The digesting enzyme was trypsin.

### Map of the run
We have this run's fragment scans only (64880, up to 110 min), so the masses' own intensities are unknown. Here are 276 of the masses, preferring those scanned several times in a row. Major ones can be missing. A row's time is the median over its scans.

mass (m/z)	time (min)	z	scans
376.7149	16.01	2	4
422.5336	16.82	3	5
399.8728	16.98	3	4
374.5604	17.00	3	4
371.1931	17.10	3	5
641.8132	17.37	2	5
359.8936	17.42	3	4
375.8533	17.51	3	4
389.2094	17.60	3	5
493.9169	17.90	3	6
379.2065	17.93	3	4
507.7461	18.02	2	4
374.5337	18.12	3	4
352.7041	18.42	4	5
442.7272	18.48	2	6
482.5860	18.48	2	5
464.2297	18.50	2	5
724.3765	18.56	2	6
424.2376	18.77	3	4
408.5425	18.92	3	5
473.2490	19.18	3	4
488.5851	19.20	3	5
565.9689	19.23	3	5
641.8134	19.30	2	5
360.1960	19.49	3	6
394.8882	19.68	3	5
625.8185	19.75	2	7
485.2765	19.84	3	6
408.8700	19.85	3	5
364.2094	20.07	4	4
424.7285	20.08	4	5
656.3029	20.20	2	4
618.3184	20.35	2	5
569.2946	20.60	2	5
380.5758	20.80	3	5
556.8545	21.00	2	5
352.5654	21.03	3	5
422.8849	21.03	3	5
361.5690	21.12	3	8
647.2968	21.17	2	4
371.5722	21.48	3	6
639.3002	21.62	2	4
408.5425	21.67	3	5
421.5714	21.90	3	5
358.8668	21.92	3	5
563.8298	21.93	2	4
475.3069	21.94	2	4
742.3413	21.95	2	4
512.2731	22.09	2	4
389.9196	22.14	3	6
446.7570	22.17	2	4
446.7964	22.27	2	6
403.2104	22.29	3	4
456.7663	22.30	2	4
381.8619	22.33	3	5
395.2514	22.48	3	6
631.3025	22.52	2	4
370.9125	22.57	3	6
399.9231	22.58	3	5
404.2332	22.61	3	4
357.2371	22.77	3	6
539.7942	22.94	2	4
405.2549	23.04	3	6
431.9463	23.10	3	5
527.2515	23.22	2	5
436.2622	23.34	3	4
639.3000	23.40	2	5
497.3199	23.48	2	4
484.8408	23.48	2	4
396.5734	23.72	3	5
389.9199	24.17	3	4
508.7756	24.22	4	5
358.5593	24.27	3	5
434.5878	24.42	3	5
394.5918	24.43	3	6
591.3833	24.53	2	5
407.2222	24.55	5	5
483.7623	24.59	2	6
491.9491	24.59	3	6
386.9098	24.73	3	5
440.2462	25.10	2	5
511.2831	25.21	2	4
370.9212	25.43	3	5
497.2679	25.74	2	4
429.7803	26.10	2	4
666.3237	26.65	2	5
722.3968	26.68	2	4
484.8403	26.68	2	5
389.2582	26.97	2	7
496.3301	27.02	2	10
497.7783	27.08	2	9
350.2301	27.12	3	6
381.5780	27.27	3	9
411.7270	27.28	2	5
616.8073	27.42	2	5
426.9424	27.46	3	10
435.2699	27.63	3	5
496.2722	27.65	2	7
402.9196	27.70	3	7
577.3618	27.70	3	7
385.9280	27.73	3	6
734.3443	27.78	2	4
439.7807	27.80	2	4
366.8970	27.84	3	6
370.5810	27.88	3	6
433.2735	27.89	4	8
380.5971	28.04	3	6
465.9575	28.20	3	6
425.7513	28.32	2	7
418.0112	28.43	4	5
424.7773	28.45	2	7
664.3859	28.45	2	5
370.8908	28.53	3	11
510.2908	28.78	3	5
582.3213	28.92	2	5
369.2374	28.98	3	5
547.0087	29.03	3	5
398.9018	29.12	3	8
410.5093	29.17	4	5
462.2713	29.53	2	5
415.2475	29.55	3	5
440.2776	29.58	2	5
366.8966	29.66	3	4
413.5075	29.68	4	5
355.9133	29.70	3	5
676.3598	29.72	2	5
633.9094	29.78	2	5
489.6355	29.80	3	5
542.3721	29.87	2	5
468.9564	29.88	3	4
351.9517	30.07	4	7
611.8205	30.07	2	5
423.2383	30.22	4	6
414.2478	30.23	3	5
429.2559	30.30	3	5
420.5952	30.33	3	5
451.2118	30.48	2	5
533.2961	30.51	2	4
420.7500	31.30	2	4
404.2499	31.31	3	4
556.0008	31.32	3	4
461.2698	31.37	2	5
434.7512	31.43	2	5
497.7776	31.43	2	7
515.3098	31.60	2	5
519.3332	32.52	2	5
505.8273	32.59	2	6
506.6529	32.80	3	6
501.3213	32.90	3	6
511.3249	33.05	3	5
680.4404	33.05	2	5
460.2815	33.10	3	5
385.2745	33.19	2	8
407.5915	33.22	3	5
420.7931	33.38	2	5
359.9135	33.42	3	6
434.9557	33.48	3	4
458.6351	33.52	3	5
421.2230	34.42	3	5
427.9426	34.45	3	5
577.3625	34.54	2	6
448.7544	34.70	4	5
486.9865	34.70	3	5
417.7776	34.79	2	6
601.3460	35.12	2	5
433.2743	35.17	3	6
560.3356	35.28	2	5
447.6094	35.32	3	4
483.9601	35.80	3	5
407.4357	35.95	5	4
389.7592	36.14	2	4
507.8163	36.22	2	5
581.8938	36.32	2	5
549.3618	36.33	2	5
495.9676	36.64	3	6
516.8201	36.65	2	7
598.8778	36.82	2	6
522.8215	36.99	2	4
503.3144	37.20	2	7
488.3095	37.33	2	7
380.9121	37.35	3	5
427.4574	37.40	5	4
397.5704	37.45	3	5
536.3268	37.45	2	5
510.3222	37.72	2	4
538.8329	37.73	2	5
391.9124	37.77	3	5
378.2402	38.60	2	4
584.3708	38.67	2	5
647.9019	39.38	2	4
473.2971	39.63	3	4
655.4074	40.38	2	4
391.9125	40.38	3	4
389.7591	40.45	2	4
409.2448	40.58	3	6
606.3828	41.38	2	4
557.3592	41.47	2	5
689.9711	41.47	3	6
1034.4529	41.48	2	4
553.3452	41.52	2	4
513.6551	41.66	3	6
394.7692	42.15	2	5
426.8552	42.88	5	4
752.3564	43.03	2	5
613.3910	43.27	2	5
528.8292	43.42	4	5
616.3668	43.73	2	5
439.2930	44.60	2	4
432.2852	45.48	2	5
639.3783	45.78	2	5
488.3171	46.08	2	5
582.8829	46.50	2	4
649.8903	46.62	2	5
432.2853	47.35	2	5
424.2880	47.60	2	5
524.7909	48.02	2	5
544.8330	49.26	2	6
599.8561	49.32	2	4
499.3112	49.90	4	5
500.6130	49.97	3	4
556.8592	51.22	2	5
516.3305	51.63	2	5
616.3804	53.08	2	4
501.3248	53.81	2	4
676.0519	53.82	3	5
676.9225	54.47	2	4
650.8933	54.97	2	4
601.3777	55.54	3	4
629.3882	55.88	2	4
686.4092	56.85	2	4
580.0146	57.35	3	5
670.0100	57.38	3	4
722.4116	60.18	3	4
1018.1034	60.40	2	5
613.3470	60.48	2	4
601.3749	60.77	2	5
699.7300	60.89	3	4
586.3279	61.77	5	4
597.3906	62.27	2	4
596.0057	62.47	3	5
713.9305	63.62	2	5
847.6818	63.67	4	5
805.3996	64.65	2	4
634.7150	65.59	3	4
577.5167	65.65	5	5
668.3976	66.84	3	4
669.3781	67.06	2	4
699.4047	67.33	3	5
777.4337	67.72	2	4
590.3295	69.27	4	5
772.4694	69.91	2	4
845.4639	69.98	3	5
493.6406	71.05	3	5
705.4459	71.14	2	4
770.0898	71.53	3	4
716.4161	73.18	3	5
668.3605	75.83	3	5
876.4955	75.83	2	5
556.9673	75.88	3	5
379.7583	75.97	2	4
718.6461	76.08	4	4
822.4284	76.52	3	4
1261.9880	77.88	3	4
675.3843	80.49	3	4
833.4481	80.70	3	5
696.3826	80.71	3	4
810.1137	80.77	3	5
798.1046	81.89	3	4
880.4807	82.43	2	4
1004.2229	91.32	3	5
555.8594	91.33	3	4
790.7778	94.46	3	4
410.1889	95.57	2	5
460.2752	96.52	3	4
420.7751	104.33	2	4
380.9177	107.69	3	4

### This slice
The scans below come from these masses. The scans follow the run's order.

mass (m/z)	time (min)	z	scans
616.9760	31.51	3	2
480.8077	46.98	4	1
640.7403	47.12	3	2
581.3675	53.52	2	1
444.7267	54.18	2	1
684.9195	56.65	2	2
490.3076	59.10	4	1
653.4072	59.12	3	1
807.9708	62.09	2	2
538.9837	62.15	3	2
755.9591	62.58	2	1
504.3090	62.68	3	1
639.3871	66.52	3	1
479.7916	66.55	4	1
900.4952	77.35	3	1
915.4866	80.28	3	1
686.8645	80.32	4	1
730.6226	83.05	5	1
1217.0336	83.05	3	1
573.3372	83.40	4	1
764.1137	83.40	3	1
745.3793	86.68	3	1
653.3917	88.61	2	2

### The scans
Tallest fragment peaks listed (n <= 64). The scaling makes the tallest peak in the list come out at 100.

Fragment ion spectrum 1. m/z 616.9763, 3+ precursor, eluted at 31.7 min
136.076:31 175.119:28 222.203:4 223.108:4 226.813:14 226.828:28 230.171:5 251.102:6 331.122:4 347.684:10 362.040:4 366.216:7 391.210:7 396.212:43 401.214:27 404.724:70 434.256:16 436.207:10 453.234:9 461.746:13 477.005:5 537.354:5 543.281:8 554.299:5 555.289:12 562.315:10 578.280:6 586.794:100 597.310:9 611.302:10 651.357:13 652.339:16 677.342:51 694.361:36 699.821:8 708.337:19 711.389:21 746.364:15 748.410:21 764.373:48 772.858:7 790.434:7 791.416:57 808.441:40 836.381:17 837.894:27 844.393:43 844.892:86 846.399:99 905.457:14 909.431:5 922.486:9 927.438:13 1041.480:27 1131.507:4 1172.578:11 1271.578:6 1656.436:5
Sequence: [TMTpro]-EQDSYNPPGRPER
Match confidence: 0.99
Not ruled out: n/a
Peak assignments: 136.076 = immonium Y, 175.119 = y1+, 223.108 = internal SY-CO, 251.102 = internal SY, 331.122 = internal QDS, 347.684 = y6-NH3++, 396.212 = y7-NH3++, 401.214 = y3+, 404.724 = y7++, 434.256 = b1+, 453.234 = y8-NH3++, 461.746 = y8++, 543.281 = y9++, 562.315 = b2+, 578.280 = y10-NH3++, 586.794 = y10++, 597.310 = y5-NH3+, 611.302 = precursor-NH3+++, 677.342 = b3+, 694.361 = y6-NH3+, 699.821 = y12-NH3++, 708.337 = y12++, 711.389 = y6+, 746.364 = b4-H2O+, 764.373 = b4+, 790.434 = y7-H2O+, 791.416 = y7-NH3+, 808.441 = y7+, 905.457 = y8-NH3+, 909.431 = b5-H2O+, 922.486 = y8+, 927.438 = b5+, 1041.480 = b6+, 1172.578 = y10+

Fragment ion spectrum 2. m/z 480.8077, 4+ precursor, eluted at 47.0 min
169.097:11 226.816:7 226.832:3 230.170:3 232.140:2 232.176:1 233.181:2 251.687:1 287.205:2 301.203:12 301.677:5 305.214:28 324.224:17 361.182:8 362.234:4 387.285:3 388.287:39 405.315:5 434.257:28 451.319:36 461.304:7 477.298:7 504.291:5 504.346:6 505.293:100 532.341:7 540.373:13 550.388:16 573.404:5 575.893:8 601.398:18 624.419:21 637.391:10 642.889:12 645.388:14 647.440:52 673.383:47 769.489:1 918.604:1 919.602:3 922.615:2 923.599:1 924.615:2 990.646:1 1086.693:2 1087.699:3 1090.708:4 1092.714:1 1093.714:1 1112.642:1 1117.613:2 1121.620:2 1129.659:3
Sequence: [TMTpro]-EAPAPAK[TMTpro]PVK[TMTpro]
Match confidence: 0.99
Not ruled out: n/a
Peak assignments: 169.097 = internal AP, 305.214 = intact tag, 324.224 = y3++, 434.257 = b1+, 451.319 = y1+, 477.298 = a2+, 504.346 = internal AK[TMTpro], 505.293 = b2+, 540.373 = y4++, 550.388 = y2+, 575.893 = y5++, 601.398 = internal PAK[TMTpro], 624.419 = y6++, 637.391 = b7++, 645.388 = a4+, 647.440 = y3+, 673.383 = b4+, 769.489 = internal PAPAK[TMTpro]

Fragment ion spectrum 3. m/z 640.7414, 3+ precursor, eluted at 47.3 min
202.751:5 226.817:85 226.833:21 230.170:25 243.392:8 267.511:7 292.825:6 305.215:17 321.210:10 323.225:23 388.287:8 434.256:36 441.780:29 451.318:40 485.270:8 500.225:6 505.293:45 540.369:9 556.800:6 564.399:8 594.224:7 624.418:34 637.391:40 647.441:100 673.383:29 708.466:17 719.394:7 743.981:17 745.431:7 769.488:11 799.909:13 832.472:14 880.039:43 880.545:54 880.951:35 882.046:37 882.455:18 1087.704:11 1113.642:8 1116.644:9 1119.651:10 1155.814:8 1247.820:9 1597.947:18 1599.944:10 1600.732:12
The same neutral mass as scan 2, in a different charge state and at about the same time. The peaks in common include scan 2's b1+, b2+, b4+, b7++, y1+, y3+, y4++ and y6++.
Sequence: [TMTpro]-EAPAPAK[TMTpro]PVK[TMTpro]
Match confidence: 0.99
Not ruled out: n/a
Peak assignments: 305.215 = intact tag, 434.256 = b1+, 451.318 = y1+, 505.293 = b2+, 540.369 = y4++, 624.418 = y6++, 637.391 = b7++, 647.441 = y3+, 673.383 = b4+, 708.466 = y8++, 743.981 = y9++, 769.488 = internal PAPAK[TMTpro], 1247.820 = y6+

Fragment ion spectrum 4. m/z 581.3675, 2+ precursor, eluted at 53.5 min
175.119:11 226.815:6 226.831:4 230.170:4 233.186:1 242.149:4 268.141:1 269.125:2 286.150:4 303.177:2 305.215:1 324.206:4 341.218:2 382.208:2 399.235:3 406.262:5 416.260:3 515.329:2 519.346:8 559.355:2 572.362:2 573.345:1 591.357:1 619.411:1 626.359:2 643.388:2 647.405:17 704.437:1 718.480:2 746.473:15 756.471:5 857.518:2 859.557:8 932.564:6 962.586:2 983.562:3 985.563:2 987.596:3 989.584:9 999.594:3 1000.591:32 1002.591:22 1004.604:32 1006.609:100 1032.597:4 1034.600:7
Sequence: [TMTpro]-TIQVLQR
Match confidence: 0.99
Not ruled out: n/a
Peak assignments: 175.119 = y1+, 286.150 = y2-NH3+, 303.177 = y2+, 305.215 = intact tag, 341.218 = internal IQV, 399.235 = y3-NH3+, 406.262 = b1+, 416.260 = y3+, 515.329 = y4+, 519.346 = b2+, 572.362 = precursor-H2O++, 619.411 = a3+, 626.359 = y5-NH3+, 643.388 = y5+, 647.405 = b3+, 718.480 = a4+, 746.473 = b4+, 756.471 = y6+, 859.557 = b5+

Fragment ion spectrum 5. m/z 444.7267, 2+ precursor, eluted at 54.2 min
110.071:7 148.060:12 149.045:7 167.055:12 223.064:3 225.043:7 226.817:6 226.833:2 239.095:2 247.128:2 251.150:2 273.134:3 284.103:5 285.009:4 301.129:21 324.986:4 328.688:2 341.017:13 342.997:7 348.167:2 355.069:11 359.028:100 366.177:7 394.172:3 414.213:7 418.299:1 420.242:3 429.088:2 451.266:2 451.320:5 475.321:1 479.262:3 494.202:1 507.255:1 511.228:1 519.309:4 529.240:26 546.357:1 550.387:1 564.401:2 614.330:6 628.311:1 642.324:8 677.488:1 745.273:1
Sequence: YHLDIVE
Match confidence: 0.98
Not ruled out: n/a
Peak assignments: 110.071 = immonium H, 148.060 = y1+, 247.128 = y2+, 273.134 = a2+, 301.129 = b2+, 366.177 = internal HLD, 414.213 = b3+, 479.262 = internal HLDI, 511.228 = b4-H2O+, 529.240 = b4+, 614.330 = a5+, 642.324 = b5+

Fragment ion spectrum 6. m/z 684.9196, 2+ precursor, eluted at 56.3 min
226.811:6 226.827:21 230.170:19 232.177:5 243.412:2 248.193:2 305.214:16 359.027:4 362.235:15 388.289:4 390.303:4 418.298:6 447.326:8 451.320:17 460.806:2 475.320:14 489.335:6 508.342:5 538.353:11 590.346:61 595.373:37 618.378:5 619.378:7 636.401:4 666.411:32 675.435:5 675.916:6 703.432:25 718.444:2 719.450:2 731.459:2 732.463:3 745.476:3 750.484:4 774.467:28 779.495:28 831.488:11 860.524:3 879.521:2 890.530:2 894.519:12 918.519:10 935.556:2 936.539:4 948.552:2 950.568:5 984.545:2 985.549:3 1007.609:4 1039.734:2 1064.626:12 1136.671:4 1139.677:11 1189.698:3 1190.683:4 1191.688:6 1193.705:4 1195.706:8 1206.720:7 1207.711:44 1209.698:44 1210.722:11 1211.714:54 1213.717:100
Sequence: [TMTpro]-GIDIAGSK[TMTpro]
Match confidence: 0.95
Not ruled out: n/a
Peak assignments: 305.214 = intact tag, 362.235 = b1+, 447.326 = a2+, 451.320 = y1+, 475.320 = b2+, 538.353 = y2+, 590.346 = b3+, 595.373 = y3+, 666.411 = y4+, 675.435 = a4+, 675.916 = precursor-H2O++, 703.432 = b4+, 774.467 = b5+, 779.495 = y5+, 831.488 = b6+, 890.530 = a7+, 894.519 = y6+, 918.519 = b7+, 1007.609 = y7+

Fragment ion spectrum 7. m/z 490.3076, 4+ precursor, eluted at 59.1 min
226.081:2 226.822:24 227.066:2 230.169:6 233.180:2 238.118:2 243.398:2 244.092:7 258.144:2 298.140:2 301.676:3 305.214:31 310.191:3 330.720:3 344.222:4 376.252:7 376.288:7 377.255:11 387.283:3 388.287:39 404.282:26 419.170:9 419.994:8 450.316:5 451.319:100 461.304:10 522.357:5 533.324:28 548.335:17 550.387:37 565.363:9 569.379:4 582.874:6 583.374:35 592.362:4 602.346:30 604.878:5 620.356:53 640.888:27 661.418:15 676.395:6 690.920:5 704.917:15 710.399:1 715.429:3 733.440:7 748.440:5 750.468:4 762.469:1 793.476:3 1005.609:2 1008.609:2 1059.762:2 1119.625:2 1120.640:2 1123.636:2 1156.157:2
Sequence: [TMTpro]-VESLK[TMTpro]DQVK[TMTpro]
Match confidence: 0.99
Not ruled out: n/a
Peak assignments: 244.092 = internal DQ, 305.214 = intact tag, 376.288 = a1+, 404.282 = b1+, 451.319 = y1+, 533.324 = b2+, 548.335 = internal K[TMTpro]D, 550.387 = y2+, 583.374 = b5++, 592.362 = a3+, 602.346 = b3-H2O+, 604.878 = y5-NH3++, 620.356 = b3+, 640.888 = b6++, 661.418 = y3-NH3+, 676.395 = internal K[TMTpro]DQ, 704.917 = b7++, 715.429 = b4-H2O+, 733.440 = b4+, 762.469 = internal ESLK[TMTpro], 793.476 = y4+

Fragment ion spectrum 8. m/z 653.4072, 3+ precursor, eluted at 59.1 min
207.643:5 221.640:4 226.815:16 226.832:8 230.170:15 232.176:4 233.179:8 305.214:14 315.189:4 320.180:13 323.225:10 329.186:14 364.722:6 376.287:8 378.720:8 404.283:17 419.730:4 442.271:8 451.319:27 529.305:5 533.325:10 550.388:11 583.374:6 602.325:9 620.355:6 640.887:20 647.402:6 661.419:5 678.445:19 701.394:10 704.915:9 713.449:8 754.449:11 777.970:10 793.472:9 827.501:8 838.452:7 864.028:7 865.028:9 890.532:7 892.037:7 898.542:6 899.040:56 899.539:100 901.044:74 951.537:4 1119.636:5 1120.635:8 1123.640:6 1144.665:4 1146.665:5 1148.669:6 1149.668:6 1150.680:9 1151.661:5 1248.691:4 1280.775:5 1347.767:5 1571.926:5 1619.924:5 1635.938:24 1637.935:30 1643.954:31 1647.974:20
Same neutral mass as scan 7, in a different charge state and at about the same time. Recurring here: scan 7's b2+, b3+, b5++, b6++, b7++, y1+, y2+ and y4+.
Sequence: [TMTpro]-VESLK[TMTpro]DQVK[TMTpro]
Match confidence: 0.99
Not ruled out: n/a
Peak assignments: 305.214 = intact tag, 376.287 = a1+, 404.283 = b1+, 451.319 = y1+, 533.325 = b2+, 550.388 = y2+, 583.374 = b5++, 620.355 = b3+, 640.887 = b6++, 647.402 = precursor-H2O+++, 661.419 = y3-NH3+, 678.445 = y3+, 704.915 = b7++, 713.449 = y7++, 754.449 = b8++, 777.970 = y8++, 793.472 = y4+, 1280.775 = b6+

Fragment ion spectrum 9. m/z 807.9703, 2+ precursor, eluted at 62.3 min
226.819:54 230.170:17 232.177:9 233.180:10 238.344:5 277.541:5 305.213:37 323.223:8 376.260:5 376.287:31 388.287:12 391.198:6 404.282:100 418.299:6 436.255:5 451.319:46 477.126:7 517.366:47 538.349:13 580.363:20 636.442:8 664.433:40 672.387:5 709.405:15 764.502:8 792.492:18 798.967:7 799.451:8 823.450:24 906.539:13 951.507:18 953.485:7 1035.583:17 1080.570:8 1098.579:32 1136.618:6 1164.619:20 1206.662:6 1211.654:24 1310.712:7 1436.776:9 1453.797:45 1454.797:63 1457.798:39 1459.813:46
Sequence: [TMTpro]-VIFQNEEK[TMTpro]
Match confidence: 0.99
Not ruled out: n/a
Peak assignments: 305.213 = intact tag, 376.287 = a1+, 404.282 = b1+, 451.319 = y1+, 517.366 = b2+, 580.363 = y2+, 636.442 = a3+, 664.433 = b3+, 709.405 = y3+, 764.502 = a4+, 792.492 = b4+, 798.967 = precursor-H2O++, 799.451 = precursor-NH3++, 823.450 = y4+, 906.539 = b5+, 951.507 = y5+, 1035.583 = b6+, 1080.570 = y6-H2O+, 1098.579 = y6+, 1164.619 = b7+, 1211.654 = y7+

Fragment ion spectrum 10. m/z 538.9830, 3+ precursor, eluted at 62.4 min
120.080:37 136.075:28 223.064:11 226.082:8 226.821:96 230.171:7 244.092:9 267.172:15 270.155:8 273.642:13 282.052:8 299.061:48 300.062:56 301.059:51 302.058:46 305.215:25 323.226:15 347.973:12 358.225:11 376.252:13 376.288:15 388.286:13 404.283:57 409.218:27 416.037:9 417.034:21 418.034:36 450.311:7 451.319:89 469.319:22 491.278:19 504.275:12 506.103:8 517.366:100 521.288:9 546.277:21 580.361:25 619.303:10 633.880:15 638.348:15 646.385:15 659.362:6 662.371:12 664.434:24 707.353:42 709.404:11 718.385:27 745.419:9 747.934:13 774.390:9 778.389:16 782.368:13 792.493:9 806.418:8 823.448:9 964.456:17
The same neutral mass as scan 9, at another charge and at about the same time. Shared peaks include that scan's b1+, b2+, b3+, b4+, y1+, y2+, y3+ and y4+.
Sequence: [TMTpro]-VIFQNEEK[TMTpro]
Match confidence: 0.99
Not ruled out: n/a
Peak assignments: 120.080 = immonium F, 305.215 = intact tag, 376.288 = a1+, 404.283 = b1+, 451.319 = y1+, 517.366 = b2+, 580.361 = y2+, 664.434 = b3+, 709.404 = y3+, 792.493 = b4+, 806.418 = y4-NH3+, 823.448 = y4+

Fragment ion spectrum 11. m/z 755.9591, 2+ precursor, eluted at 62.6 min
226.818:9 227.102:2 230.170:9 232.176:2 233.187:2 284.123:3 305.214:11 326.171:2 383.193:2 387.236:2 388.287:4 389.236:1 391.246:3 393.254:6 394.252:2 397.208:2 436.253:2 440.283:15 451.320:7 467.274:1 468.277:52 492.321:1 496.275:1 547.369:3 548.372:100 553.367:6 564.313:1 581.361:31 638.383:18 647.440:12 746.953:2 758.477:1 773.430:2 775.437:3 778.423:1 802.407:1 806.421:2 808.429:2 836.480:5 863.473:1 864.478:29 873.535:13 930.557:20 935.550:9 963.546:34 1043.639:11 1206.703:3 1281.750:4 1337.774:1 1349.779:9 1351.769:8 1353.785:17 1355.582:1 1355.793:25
Sequence: [TMTpro]-YIGPEVPK[TMTpro]
Match confidence: 0.95
Not ruled out: n/a
Peak assignments: 227.102 = internal PE, 284.123 = internal GPE, 305.214 = intact tag, 326.171 = internal PEV, 383.193 = internal GPEV, 397.208 = internal IGPE, 440.283 = a1+, 451.320 = y1+, 468.277 = b1+, 548.372 = y2+, 553.367 = a2+, 581.361 = b2+, 638.383 = b3+, 647.440 = y3+, 746.953 = precursor-H2O++, 758.477 = y4-H2O+, 836.480 = a5+, 864.478 = b5+, 873.535 = y5+, 930.557 = y6+, 935.550 = a6+, 963.546 = b6+, 1043.639 = y7+

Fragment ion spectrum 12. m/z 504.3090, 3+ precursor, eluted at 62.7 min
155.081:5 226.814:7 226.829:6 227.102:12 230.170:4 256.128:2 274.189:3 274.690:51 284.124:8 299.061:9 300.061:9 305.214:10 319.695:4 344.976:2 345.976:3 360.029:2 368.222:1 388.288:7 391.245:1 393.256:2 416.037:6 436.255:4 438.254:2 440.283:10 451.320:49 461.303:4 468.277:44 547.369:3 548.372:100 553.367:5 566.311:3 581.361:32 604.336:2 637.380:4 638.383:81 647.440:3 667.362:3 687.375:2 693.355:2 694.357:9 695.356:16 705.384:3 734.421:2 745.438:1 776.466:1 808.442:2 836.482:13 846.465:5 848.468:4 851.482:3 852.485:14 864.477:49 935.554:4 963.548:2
Same neutral mass as scan 11, in a different charge state and at about the same time. Shared peaks include that scan's b1+, b2+, b3+, b5+, b6+, y1+, y2+ and y3+.
Sequence: [TMTpro]-YIGPEVPK[TMTpro]
Match confidence: 0.95
Not ruled out: n/a
Peak assignments: 155.081 = internal GP, 227.102 = internal PE, 274.690 = y2++, 284.124 = internal GPE, 305.214 = intact tag, 440.283 = a1+, 451.320 = y1+, 468.277 = b1+, 548.372 = y2+, 553.367 = a2+, 581.361 = b2+, 638.383 = b3+, 647.440 = y3+, 836.482 = a5+, 846.465 = b5-H2O+, 864.477 = b5+, 935.554 = a6+, 963.548 = b6+

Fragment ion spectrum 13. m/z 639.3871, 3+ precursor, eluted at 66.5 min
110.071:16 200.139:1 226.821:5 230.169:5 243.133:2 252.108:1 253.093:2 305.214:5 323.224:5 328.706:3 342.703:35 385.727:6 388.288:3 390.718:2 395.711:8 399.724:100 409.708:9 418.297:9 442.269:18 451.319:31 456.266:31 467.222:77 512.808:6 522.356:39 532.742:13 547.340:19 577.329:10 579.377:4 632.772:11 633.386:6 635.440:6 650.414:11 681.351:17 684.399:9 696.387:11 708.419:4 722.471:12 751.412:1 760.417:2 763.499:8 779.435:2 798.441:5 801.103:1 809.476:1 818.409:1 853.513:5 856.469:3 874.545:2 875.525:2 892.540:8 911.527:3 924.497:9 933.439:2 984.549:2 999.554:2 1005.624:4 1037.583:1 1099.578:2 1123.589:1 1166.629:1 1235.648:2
Sequence: [TMTpro]-LEHNIIELQAK[TMTpro]
Match confidence: 0.99
Not ruled out: n/a
Peak assignments: 110.071 = immonium H, 243.133 = internal IE, 252.108 = internal HN, 305.214 = intact tag, 342.703 = b3++, 390.718 = b4-H2O++, 399.724 = b4++, 418.297 = b1+, 451.319 = y1+, 456.266 = b5++, 512.808 = b6++, 522.356 = y2+, 547.340 = b2+, 577.329 = b7++, 633.386 = precursor-H2O+++, 650.414 = y3+, 684.399 = b3+, 763.499 = y4+, 798.441 = b4+, 892.540 = y5+, 911.527 = b5+, 1005.624 = y6+
Likely co-fragmented peptide: [TMTpro]-DFGGHDMMSLAK[TMTpro], 3+, precursor 639.67. Ions: 635.440 = y3+, 681.351 = b4+, 722.471 = y4+, 818.409 = b5+, 853.513 = y5+, 933.439 = b6+, 984.549 = y6+, 1099.578 = y7+

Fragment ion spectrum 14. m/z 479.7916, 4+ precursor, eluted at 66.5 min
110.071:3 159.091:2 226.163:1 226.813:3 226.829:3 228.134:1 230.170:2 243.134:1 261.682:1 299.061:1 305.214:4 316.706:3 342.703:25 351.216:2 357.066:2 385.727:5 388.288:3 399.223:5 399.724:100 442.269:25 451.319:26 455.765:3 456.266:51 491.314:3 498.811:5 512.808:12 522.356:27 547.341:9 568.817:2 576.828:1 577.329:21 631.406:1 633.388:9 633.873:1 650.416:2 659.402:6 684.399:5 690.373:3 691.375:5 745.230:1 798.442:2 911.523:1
The same neutral mass as scan 13, at another charge and at about the same time. Shared peaks include scan 13's b4++, b5+, b5++, b6++, b7++, y1+, y2+ and y3+.
Sequence: [TMTpro]-LEHNIIELQAK[TMTpro]
Match confidence: 0.99
Not ruled out: n/a
Peak assignments: 110.071 = immonium H, 226.163 = y1++, 228.134 = internal NI, 243.134 = internal IE, 261.682 = y2++, 305.214 = intact tag, 342.703 = b3++, 399.724 = b4++, 451.319 = y1+, 456.266 = b5++, 512.808 = b6++, 522.356 = y2+, 547.341 = b2+, 568.817 = b7-NH3++, 577.329 = b7++, 633.388 = y3-NH3+, 633.873 = b8++, 650.416 = y3+, 684.399 = b3+, 798.442 = b4+, 911.523 = b5+

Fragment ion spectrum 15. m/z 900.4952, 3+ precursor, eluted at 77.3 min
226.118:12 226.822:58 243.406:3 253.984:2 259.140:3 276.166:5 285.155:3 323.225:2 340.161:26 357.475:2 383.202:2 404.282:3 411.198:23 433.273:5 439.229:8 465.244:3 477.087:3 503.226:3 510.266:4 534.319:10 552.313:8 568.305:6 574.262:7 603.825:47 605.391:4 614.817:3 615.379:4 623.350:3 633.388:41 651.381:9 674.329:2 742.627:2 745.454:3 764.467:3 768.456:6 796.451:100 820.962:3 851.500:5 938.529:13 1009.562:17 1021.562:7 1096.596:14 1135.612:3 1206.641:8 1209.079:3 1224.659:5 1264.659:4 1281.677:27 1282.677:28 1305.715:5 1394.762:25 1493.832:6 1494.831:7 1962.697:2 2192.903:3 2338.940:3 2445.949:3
Sequence: [TMTpro]-QTVYPQNAVIGQSASSIVLYTR
Match confidence: 0.99
Not ruled out: n/a
Peak assignments: 226.118 = internal PQ, 259.140 = y2-NH3+, 276.166 = y2+, 285.155 = internal NAV, 340.161 = internal PQN, 411.198 = internal PQNA, 433.273 = b1+, 439.229 = y3+, 503.226 = internal YPQN, 510.266 = internal PQNAV, 534.319 = b2+, 552.313 = y4+, 603.825 = y11-H2O++, 605.391 = a3+, 615.379 = b3-H2O+, 623.350 = internal PQNAVI, 633.388 = b3+, 651.381 = y5+, 764.467 = y6+, 768.456 = a4+, 796.451 = b4+, 851.500 = y7+, 938.529 = y8+, 1009.562 = y9+, 1021.562 = b6+, 1096.596 = y10+, 1135.612 = b7+, 1206.641 = b8+, 1224.659 = y11+, 1264.659 = y12-NH3+, 1281.677 = y12+, 1282.677 = y12+ isotope, 1305.715 = b9+, 1394.762 = y13+, 1493.832 = y14+, 1494.831 = y14+ isotope

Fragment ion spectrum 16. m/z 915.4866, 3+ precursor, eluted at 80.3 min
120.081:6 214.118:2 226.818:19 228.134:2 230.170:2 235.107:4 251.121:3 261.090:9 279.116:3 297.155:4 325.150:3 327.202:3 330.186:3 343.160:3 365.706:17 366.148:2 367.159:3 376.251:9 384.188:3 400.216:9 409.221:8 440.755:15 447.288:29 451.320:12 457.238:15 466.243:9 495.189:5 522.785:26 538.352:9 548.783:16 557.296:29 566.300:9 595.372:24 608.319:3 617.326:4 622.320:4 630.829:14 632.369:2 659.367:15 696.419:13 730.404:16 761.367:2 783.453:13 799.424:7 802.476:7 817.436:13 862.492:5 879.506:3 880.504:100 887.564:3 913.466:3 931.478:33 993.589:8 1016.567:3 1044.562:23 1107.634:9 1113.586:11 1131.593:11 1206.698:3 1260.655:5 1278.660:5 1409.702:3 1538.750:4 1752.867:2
Sequence: [TMTpro]-AAPDASNISFMEVNLPSTGSK[TMTpro]
Match confidence: 0.99
Not ruled out: n/a
Peak assignments: 120.081 = immonium F, 214.118 = internal VN, 228.134 = internal NI, 235.107 = internal SF, 251.121 = internal FM-CO, 261.090 = internal ME, 279.116 = internal FM, 325.150 = internal EVN-H2O, 327.202 = internal VNL, 343.160 = internal EVN, 366.148 = internal SFM, 376.251 = b1+, 440.755 = y6++, 447.288 = b2+, 451.320 = y1+, 495.189 = internal SFME, 538.352 = y2+, 595.372 = y3+, 659.367 = b4+, 696.419 = y4+, 730.404 = b5+, 783.453 = y5+, 799.424 = b6-H2O+, 817.436 = b6+, 862.492 = y6-H2O+, 880.504 = y6+, 913.466 = b7-H2O+, 931.478 = b7+, 993.589 = y7+, 1016.567 = a8+, 1044.562 = b8+, 1107.634 = y8+, 1113.586 = b9-H2O+, 1131.593 = b9+, 1206.698 = y9+, 1260.655 = b10-H2O+, 1278.660 = b10+, 1409.702 = b11+, 1538.750 = b12+

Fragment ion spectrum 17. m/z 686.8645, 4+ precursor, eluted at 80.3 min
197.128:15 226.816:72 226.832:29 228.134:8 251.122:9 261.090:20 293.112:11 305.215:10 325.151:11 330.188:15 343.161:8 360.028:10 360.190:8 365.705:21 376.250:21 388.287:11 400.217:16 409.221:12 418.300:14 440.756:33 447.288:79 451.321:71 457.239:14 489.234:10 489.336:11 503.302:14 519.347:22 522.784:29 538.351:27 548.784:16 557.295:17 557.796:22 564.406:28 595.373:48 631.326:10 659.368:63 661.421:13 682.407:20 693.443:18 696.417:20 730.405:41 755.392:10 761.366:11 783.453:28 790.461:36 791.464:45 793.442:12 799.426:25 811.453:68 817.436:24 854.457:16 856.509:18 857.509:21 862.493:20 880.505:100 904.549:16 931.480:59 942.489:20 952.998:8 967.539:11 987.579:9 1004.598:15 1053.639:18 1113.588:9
The same neutral mass as scan 16, in a different charge state and at about the same time. Recurring here: scan 16's b7+, y1+, y2+, y3+, y4+, y5+, y6+ and y6++.
Sequence: [TMTpro]-AAPDASNISFMEVNLPSTGSK[TMTpro]
Match confidence: 0.99
Not ruled out: n/a
Peak assignments: 228.134 = internal NI, 261.090 = internal ME, 305.215 = intact tag, 325.151 = internal EVN-H2O, 343.161 = internal EVN, 376.250 = b1+, 440.756 = y6++, 447.288 = b2+, 451.321 = y1+, 538.351 = y2+, 595.373 = y3+, 659.368 = b4+, 696.417 = y4+, 730.405 = b5+, 783.453 = y5+, 799.426 = b6-H2O+, 817.436 = b6+, 862.493 = y6-H2O+, 880.505 = y6+, 931.480 = b7+, 1113.588 = b9-H2O+
Likely co-fragmented peptide: [TMTpro]-IATAEITPVYEIK[TMTpro], 3+, precursor 686.08. Ions: 489.336 = b2+, 564.406 = y2+, 661.421 = b4+, 693.443 = y3+, 790.461 = b5+, 856.509 = y4+, 1004.598 = b7+

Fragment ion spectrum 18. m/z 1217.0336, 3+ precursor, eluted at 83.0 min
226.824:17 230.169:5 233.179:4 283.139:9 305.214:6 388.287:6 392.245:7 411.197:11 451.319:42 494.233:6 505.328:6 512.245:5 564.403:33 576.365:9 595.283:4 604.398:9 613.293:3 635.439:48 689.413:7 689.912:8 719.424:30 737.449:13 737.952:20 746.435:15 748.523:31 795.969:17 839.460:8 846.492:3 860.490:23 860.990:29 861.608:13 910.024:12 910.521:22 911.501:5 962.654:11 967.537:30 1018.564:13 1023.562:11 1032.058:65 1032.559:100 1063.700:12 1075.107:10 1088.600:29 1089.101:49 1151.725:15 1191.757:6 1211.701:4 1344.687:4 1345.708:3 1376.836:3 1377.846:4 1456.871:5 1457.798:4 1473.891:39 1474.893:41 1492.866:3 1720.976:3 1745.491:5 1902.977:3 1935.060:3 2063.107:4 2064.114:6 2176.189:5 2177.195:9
Sequence: [TMTpro]-SLVDK[TMTpro]PENVEVDEIPGQQTTLLALK[TMTpro]
Match confidence: 0.99
Not ruled out: n/a
Peak assignments: 283.139 = internal PGQ, 305.214 = intact tag, 392.245 = b1+, 411.197 = internal PGQQ, 451.319 = y1+, 505.328 = b2+, 512.245 = internal PGQQT, 564.403 = y2+, 576.365 = b5++, 604.398 = b3+, 613.293 = internal PGQQTT, 635.439 = y3+, 689.413 = b7++, 689.912 = b7++ isotope, 719.424 = b4+, 737.449 = y11++, 737.952 = y11++ isotope, 746.435 = b8++, 748.523 = y4+, 795.969 = b9++, 860.490 = b10++, 860.990 = b10++ isotope, 861.608 = y5+, 910.024 = b11++, 910.521 = b11++ isotope, 962.654 = y6+, 967.537 = b12++, 1032.058 = b13++, 1032.559 = b13++ isotope, 1063.700 = y7+, 1088.600 = b14++, 1089.101 = b14++ isotope, 1151.725 = b5+, 1191.757 = y8+, 1376.836 = y10+, 1377.846 = y10+ isotope, 1456.871 = y11-NH3+, 1473.891 = y11+, 1474.893 = y11+ isotope, 2063.107 = b13+, 2064.114 = b13+ isotope, 2176.189 = b14+, 2177.195 = b14+ isotope

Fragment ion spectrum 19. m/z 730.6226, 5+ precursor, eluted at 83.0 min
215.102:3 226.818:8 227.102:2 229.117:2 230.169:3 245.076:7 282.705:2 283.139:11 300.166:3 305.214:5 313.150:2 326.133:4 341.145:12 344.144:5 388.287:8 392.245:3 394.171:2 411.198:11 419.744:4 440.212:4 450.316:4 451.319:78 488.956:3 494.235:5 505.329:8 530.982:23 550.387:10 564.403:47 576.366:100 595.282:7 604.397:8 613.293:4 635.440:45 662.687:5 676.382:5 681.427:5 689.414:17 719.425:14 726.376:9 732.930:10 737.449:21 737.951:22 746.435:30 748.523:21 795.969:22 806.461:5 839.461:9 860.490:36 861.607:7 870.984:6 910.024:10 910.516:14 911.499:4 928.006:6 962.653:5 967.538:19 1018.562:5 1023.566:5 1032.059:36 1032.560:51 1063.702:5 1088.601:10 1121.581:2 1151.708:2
Same neutral mass as scan 18, at another charge and at about the same time. The peaks in common include that scan's y1+, y2+, y3+, y4+, y5+, y6+, y7+ and y11++.
Sequence: [TMTpro]-SLVDK[TMTpro]PENVEVDEIPGQQTTLLALK[TMTpro]
Match confidence: 0.99
Not ruled out: n/a
Peak assignments: 215.102 = internal VD, 227.102 = internal PE, 229.117 = internal VE, 245.076 = internal DE, 282.705 = y2++, 283.139 = internal PGQ, 305.214 = intact tag, 326.133 = internal EVD-H2O, 341.145 = internal PEN, 344.144 = internal EVD, 392.245 = b1+, 411.198 = internal PGQQ, 440.212 = internal PENV, 451.319 = y1+, 505.329 = b2+, 564.403 = y2+, 576.366 = b5++, 604.397 = b3+, 613.293 = internal PGQQTT, 635.440 = y3+, 689.414 = b7++, 719.425 = b4+, 737.449 = y11++, 737.951 = y11++ isotope, 746.435 = b8++, 748.523 = y4+, 795.969 = b9++, 860.490 = b10++, 861.607 = y5+, 910.024 = b11++, 962.653 = y6+, 967.538 = b12++, 1032.059 = b13++, 1032.560 = b13++ isotope, 1063.702 = y7+, 1088.601 = b14++

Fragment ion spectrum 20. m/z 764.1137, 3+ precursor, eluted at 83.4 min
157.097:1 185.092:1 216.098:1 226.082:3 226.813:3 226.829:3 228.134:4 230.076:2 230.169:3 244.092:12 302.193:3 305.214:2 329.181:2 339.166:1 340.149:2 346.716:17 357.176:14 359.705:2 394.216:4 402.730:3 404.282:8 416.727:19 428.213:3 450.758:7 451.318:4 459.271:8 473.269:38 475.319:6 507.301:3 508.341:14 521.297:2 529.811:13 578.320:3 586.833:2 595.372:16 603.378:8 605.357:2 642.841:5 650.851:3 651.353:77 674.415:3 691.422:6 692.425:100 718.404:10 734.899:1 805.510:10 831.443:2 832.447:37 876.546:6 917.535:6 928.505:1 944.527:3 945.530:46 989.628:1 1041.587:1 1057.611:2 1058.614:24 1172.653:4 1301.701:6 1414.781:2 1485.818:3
Sequence: [TMTpro]-VAQDNIINELALPSGK[TMTpro]
Match confidence: 0.99
Not ruled out: n/a
Peak assignments: 157.097 = internal PS-CO, 185.092 = internal PS, 216.098 = internal QD-CO, 228.134 = internal NI, 230.076 = internal DN, 244.092 = internal QD, 305.214 = intact tag, 339.166 = internal INE-H2O, 346.716 = y4++, 357.176 = internal INE, 404.282 = b1+, 428.213 = internal NELA, 451.318 = y1+, 475.319 = b2+, 508.341 = y2+, 595.372 = y3+, 603.378 = b3+, 674.415 = y4-H2O+, 692.425 = y4+, 718.404 = b4+, 805.510 = y5+, 832.447 = b5+, 876.546 = y6+, 917.535 = a6+, 928.505 = b6-NH3+, 945.530 = b6+, 989.628 = y7+, 1041.587 = b7-NH3+, 1058.614 = b7+, 1172.653 = b8+, 1301.701 = b9+, 1414.781 = b10+, 1485.818 = b11+

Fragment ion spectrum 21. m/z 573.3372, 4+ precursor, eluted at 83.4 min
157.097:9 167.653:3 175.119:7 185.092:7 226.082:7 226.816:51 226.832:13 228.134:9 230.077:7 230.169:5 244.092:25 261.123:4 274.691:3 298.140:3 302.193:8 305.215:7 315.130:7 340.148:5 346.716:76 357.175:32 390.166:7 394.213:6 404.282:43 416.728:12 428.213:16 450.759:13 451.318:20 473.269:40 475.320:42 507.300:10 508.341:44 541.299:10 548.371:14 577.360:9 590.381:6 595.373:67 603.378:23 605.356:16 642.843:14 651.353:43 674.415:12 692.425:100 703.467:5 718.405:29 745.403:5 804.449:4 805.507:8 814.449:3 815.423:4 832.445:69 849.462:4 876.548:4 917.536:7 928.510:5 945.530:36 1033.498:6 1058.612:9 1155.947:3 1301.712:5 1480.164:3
Same neutral mass as scan 20, at another charge and at about the same time. Shared peaks include scan 20's b9+, y1+, y2+, y3+, y4+, y4++, y5+ and y6+.
Sequence: [TMTpro]-VAQDNIINELALPSGK[TMTpro]
Match confidence: 0.99
Not ruled out: n/a
Peak assignments: 157.097 = internal PS-CO, 185.092 = internal PS, 228.134 = internal NI, 230.077 = internal DN, 244.092 = internal QD, 305.215 = intact tag, 315.130 = internal AQD, 346.716 = y4++, 357.175 = internal INE, 404.282 = b1+, 428.213 = internal NELA, 451.318 = y1+, 475.320 = b2+, 508.341 = y2+, 577.360 = y3-H2O+, 595.373 = y3+, 603.378 = b3+, 674.415 = y4-H2O+, 692.425 = y4+, 718.405 = b4+, 804.449 = a5+, 805.507 = y5+, 815.423 = b5-NH3+, 832.445 = b5+, 876.548 = y6+, 917.536 = a6+, 928.510 = b6-NH3+, 945.530 = b6+, 1058.612 = b7+, 1301.712 = b9+

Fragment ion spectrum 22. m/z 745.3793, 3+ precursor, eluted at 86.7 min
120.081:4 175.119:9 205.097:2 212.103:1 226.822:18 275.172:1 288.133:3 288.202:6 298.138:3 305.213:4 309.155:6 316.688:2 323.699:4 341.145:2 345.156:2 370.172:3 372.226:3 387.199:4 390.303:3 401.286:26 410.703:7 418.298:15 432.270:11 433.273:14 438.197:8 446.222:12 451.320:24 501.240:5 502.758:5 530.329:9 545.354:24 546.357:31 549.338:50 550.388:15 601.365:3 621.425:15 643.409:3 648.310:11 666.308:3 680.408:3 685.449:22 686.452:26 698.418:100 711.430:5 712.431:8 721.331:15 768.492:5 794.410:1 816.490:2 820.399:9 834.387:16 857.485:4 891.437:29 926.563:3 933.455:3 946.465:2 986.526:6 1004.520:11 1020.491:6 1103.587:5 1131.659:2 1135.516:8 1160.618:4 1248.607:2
Sequence: [TMTpro]-IMPPNEIDSVWFNPDR
Match confidence: 0.99
Not ruled out: n/a
Peak assignments: 120.081 = immonium F, 175.119 = y1+, 305.213 = intact tag, 309.155 = internal PPN, 341.145 = internal PNE, 370.172 = y3-NH3+, 387.199 = y3+, 390.303 = a1+, 418.298 = b1+, 438.197 = internal PPNE, 501.240 = y4+, 549.338 = b2+, 648.310 = y5+, 666.308 = internal PPNEID, 834.387 = y6+, 857.485 = b5+, 933.455 = y7+, 986.526 = b6+, 1020.491 = y8+, 1135.516 = y9+, 1248.607 = y10+
Likely co-fragmented peptide: [TMTpro]-EGDDVALVGFGTFAVK[TMTpro], 3+, precursor 745.08. Ions: 451.320 = y1+, 550.388 = y2+, 621.425 = y3+, 721.331 = b4+, 768.492 = y4+, 820.399 = b5+, 891.437 = b6+, 926.563 = y6+, 1004.520 = b7+, 1103.587 = b8+, 1160.618 = b9+

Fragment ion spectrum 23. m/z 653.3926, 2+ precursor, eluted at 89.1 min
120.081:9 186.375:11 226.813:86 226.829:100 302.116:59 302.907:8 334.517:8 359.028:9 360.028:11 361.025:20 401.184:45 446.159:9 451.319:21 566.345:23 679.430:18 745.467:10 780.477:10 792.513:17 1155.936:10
Sequence: [Acetyl]-MQVILLDK[TMTpro]
Match confidence: 0.99
Not ruled out: n/a
Peak assignments: 302.116 = b2+, 401.184 = b3+, 451.319 = y1+, 566.345 = y2+, 679.430 = y3+, 792.513 = y4+

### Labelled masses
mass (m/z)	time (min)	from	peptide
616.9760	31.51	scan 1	[TMTpro]-EQDSYNPPGRPER
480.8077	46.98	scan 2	[TMTpro]-EAPAPAK[TMTpro]PVK[TMTpro]
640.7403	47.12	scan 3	[TMTpro]-EAPAPAK[TMTpro]PVK[TMTpro]
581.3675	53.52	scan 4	[TMTpro]-TIQVLQR
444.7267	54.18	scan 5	YHLDIVE
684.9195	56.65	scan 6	[TMTpro]-GIDIAGSK[TMTpro]
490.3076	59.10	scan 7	[TMTpro]-VESLK[TMTpro]DQVK[TMTpro]
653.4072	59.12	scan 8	[TMTpro]-VESLK[TMTpro]DQVK[TMTpro]
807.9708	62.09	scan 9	[TMTpro]-VIFQNEEK[TMTpro]
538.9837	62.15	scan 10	[TMTpro]-VIFQNEEK[TMTpro]
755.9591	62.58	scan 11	[TMTpro]-YIGPEVPK[TMTpro]
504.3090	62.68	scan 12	[TMTpro]-YIGPEVPK[TMTpro]
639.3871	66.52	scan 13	[TMTpro]-LEHNIIELQAK[TMTpro]
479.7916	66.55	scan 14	[TMTpro]-LEHNIIELQAK[TMTpro]
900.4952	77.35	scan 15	[TMTpro]-QTVYPQNAVIGQSASSIVLYTR
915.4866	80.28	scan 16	[TMTpro]-AAPDASNISFMEVNLPSTGSK[TMTpro]
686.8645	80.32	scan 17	[TMTpro]-AAPDASNISFMEVNLPSTGSK[TMTpro]
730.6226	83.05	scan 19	[TMTpro]-SLVDK[TMTpro]PENVEVDEIPGQQTTLLALK[TMTpro]
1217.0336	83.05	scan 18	[TMTpro]-SLVDK[TMTpro]PENVEVDEIPGQQTTLLALK[TMTpro]
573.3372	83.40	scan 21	[TMTpro]-VAQDNIINELALPSGK[TMTpro]
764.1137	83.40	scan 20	[TMTpro]-VAQDNIINELALPSGK[TMTpro]
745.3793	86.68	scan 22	[TMTpro]-IMPPNEIDSVWFNPDR
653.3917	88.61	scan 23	[Acetyl]-MQVILLDK[TMTpro]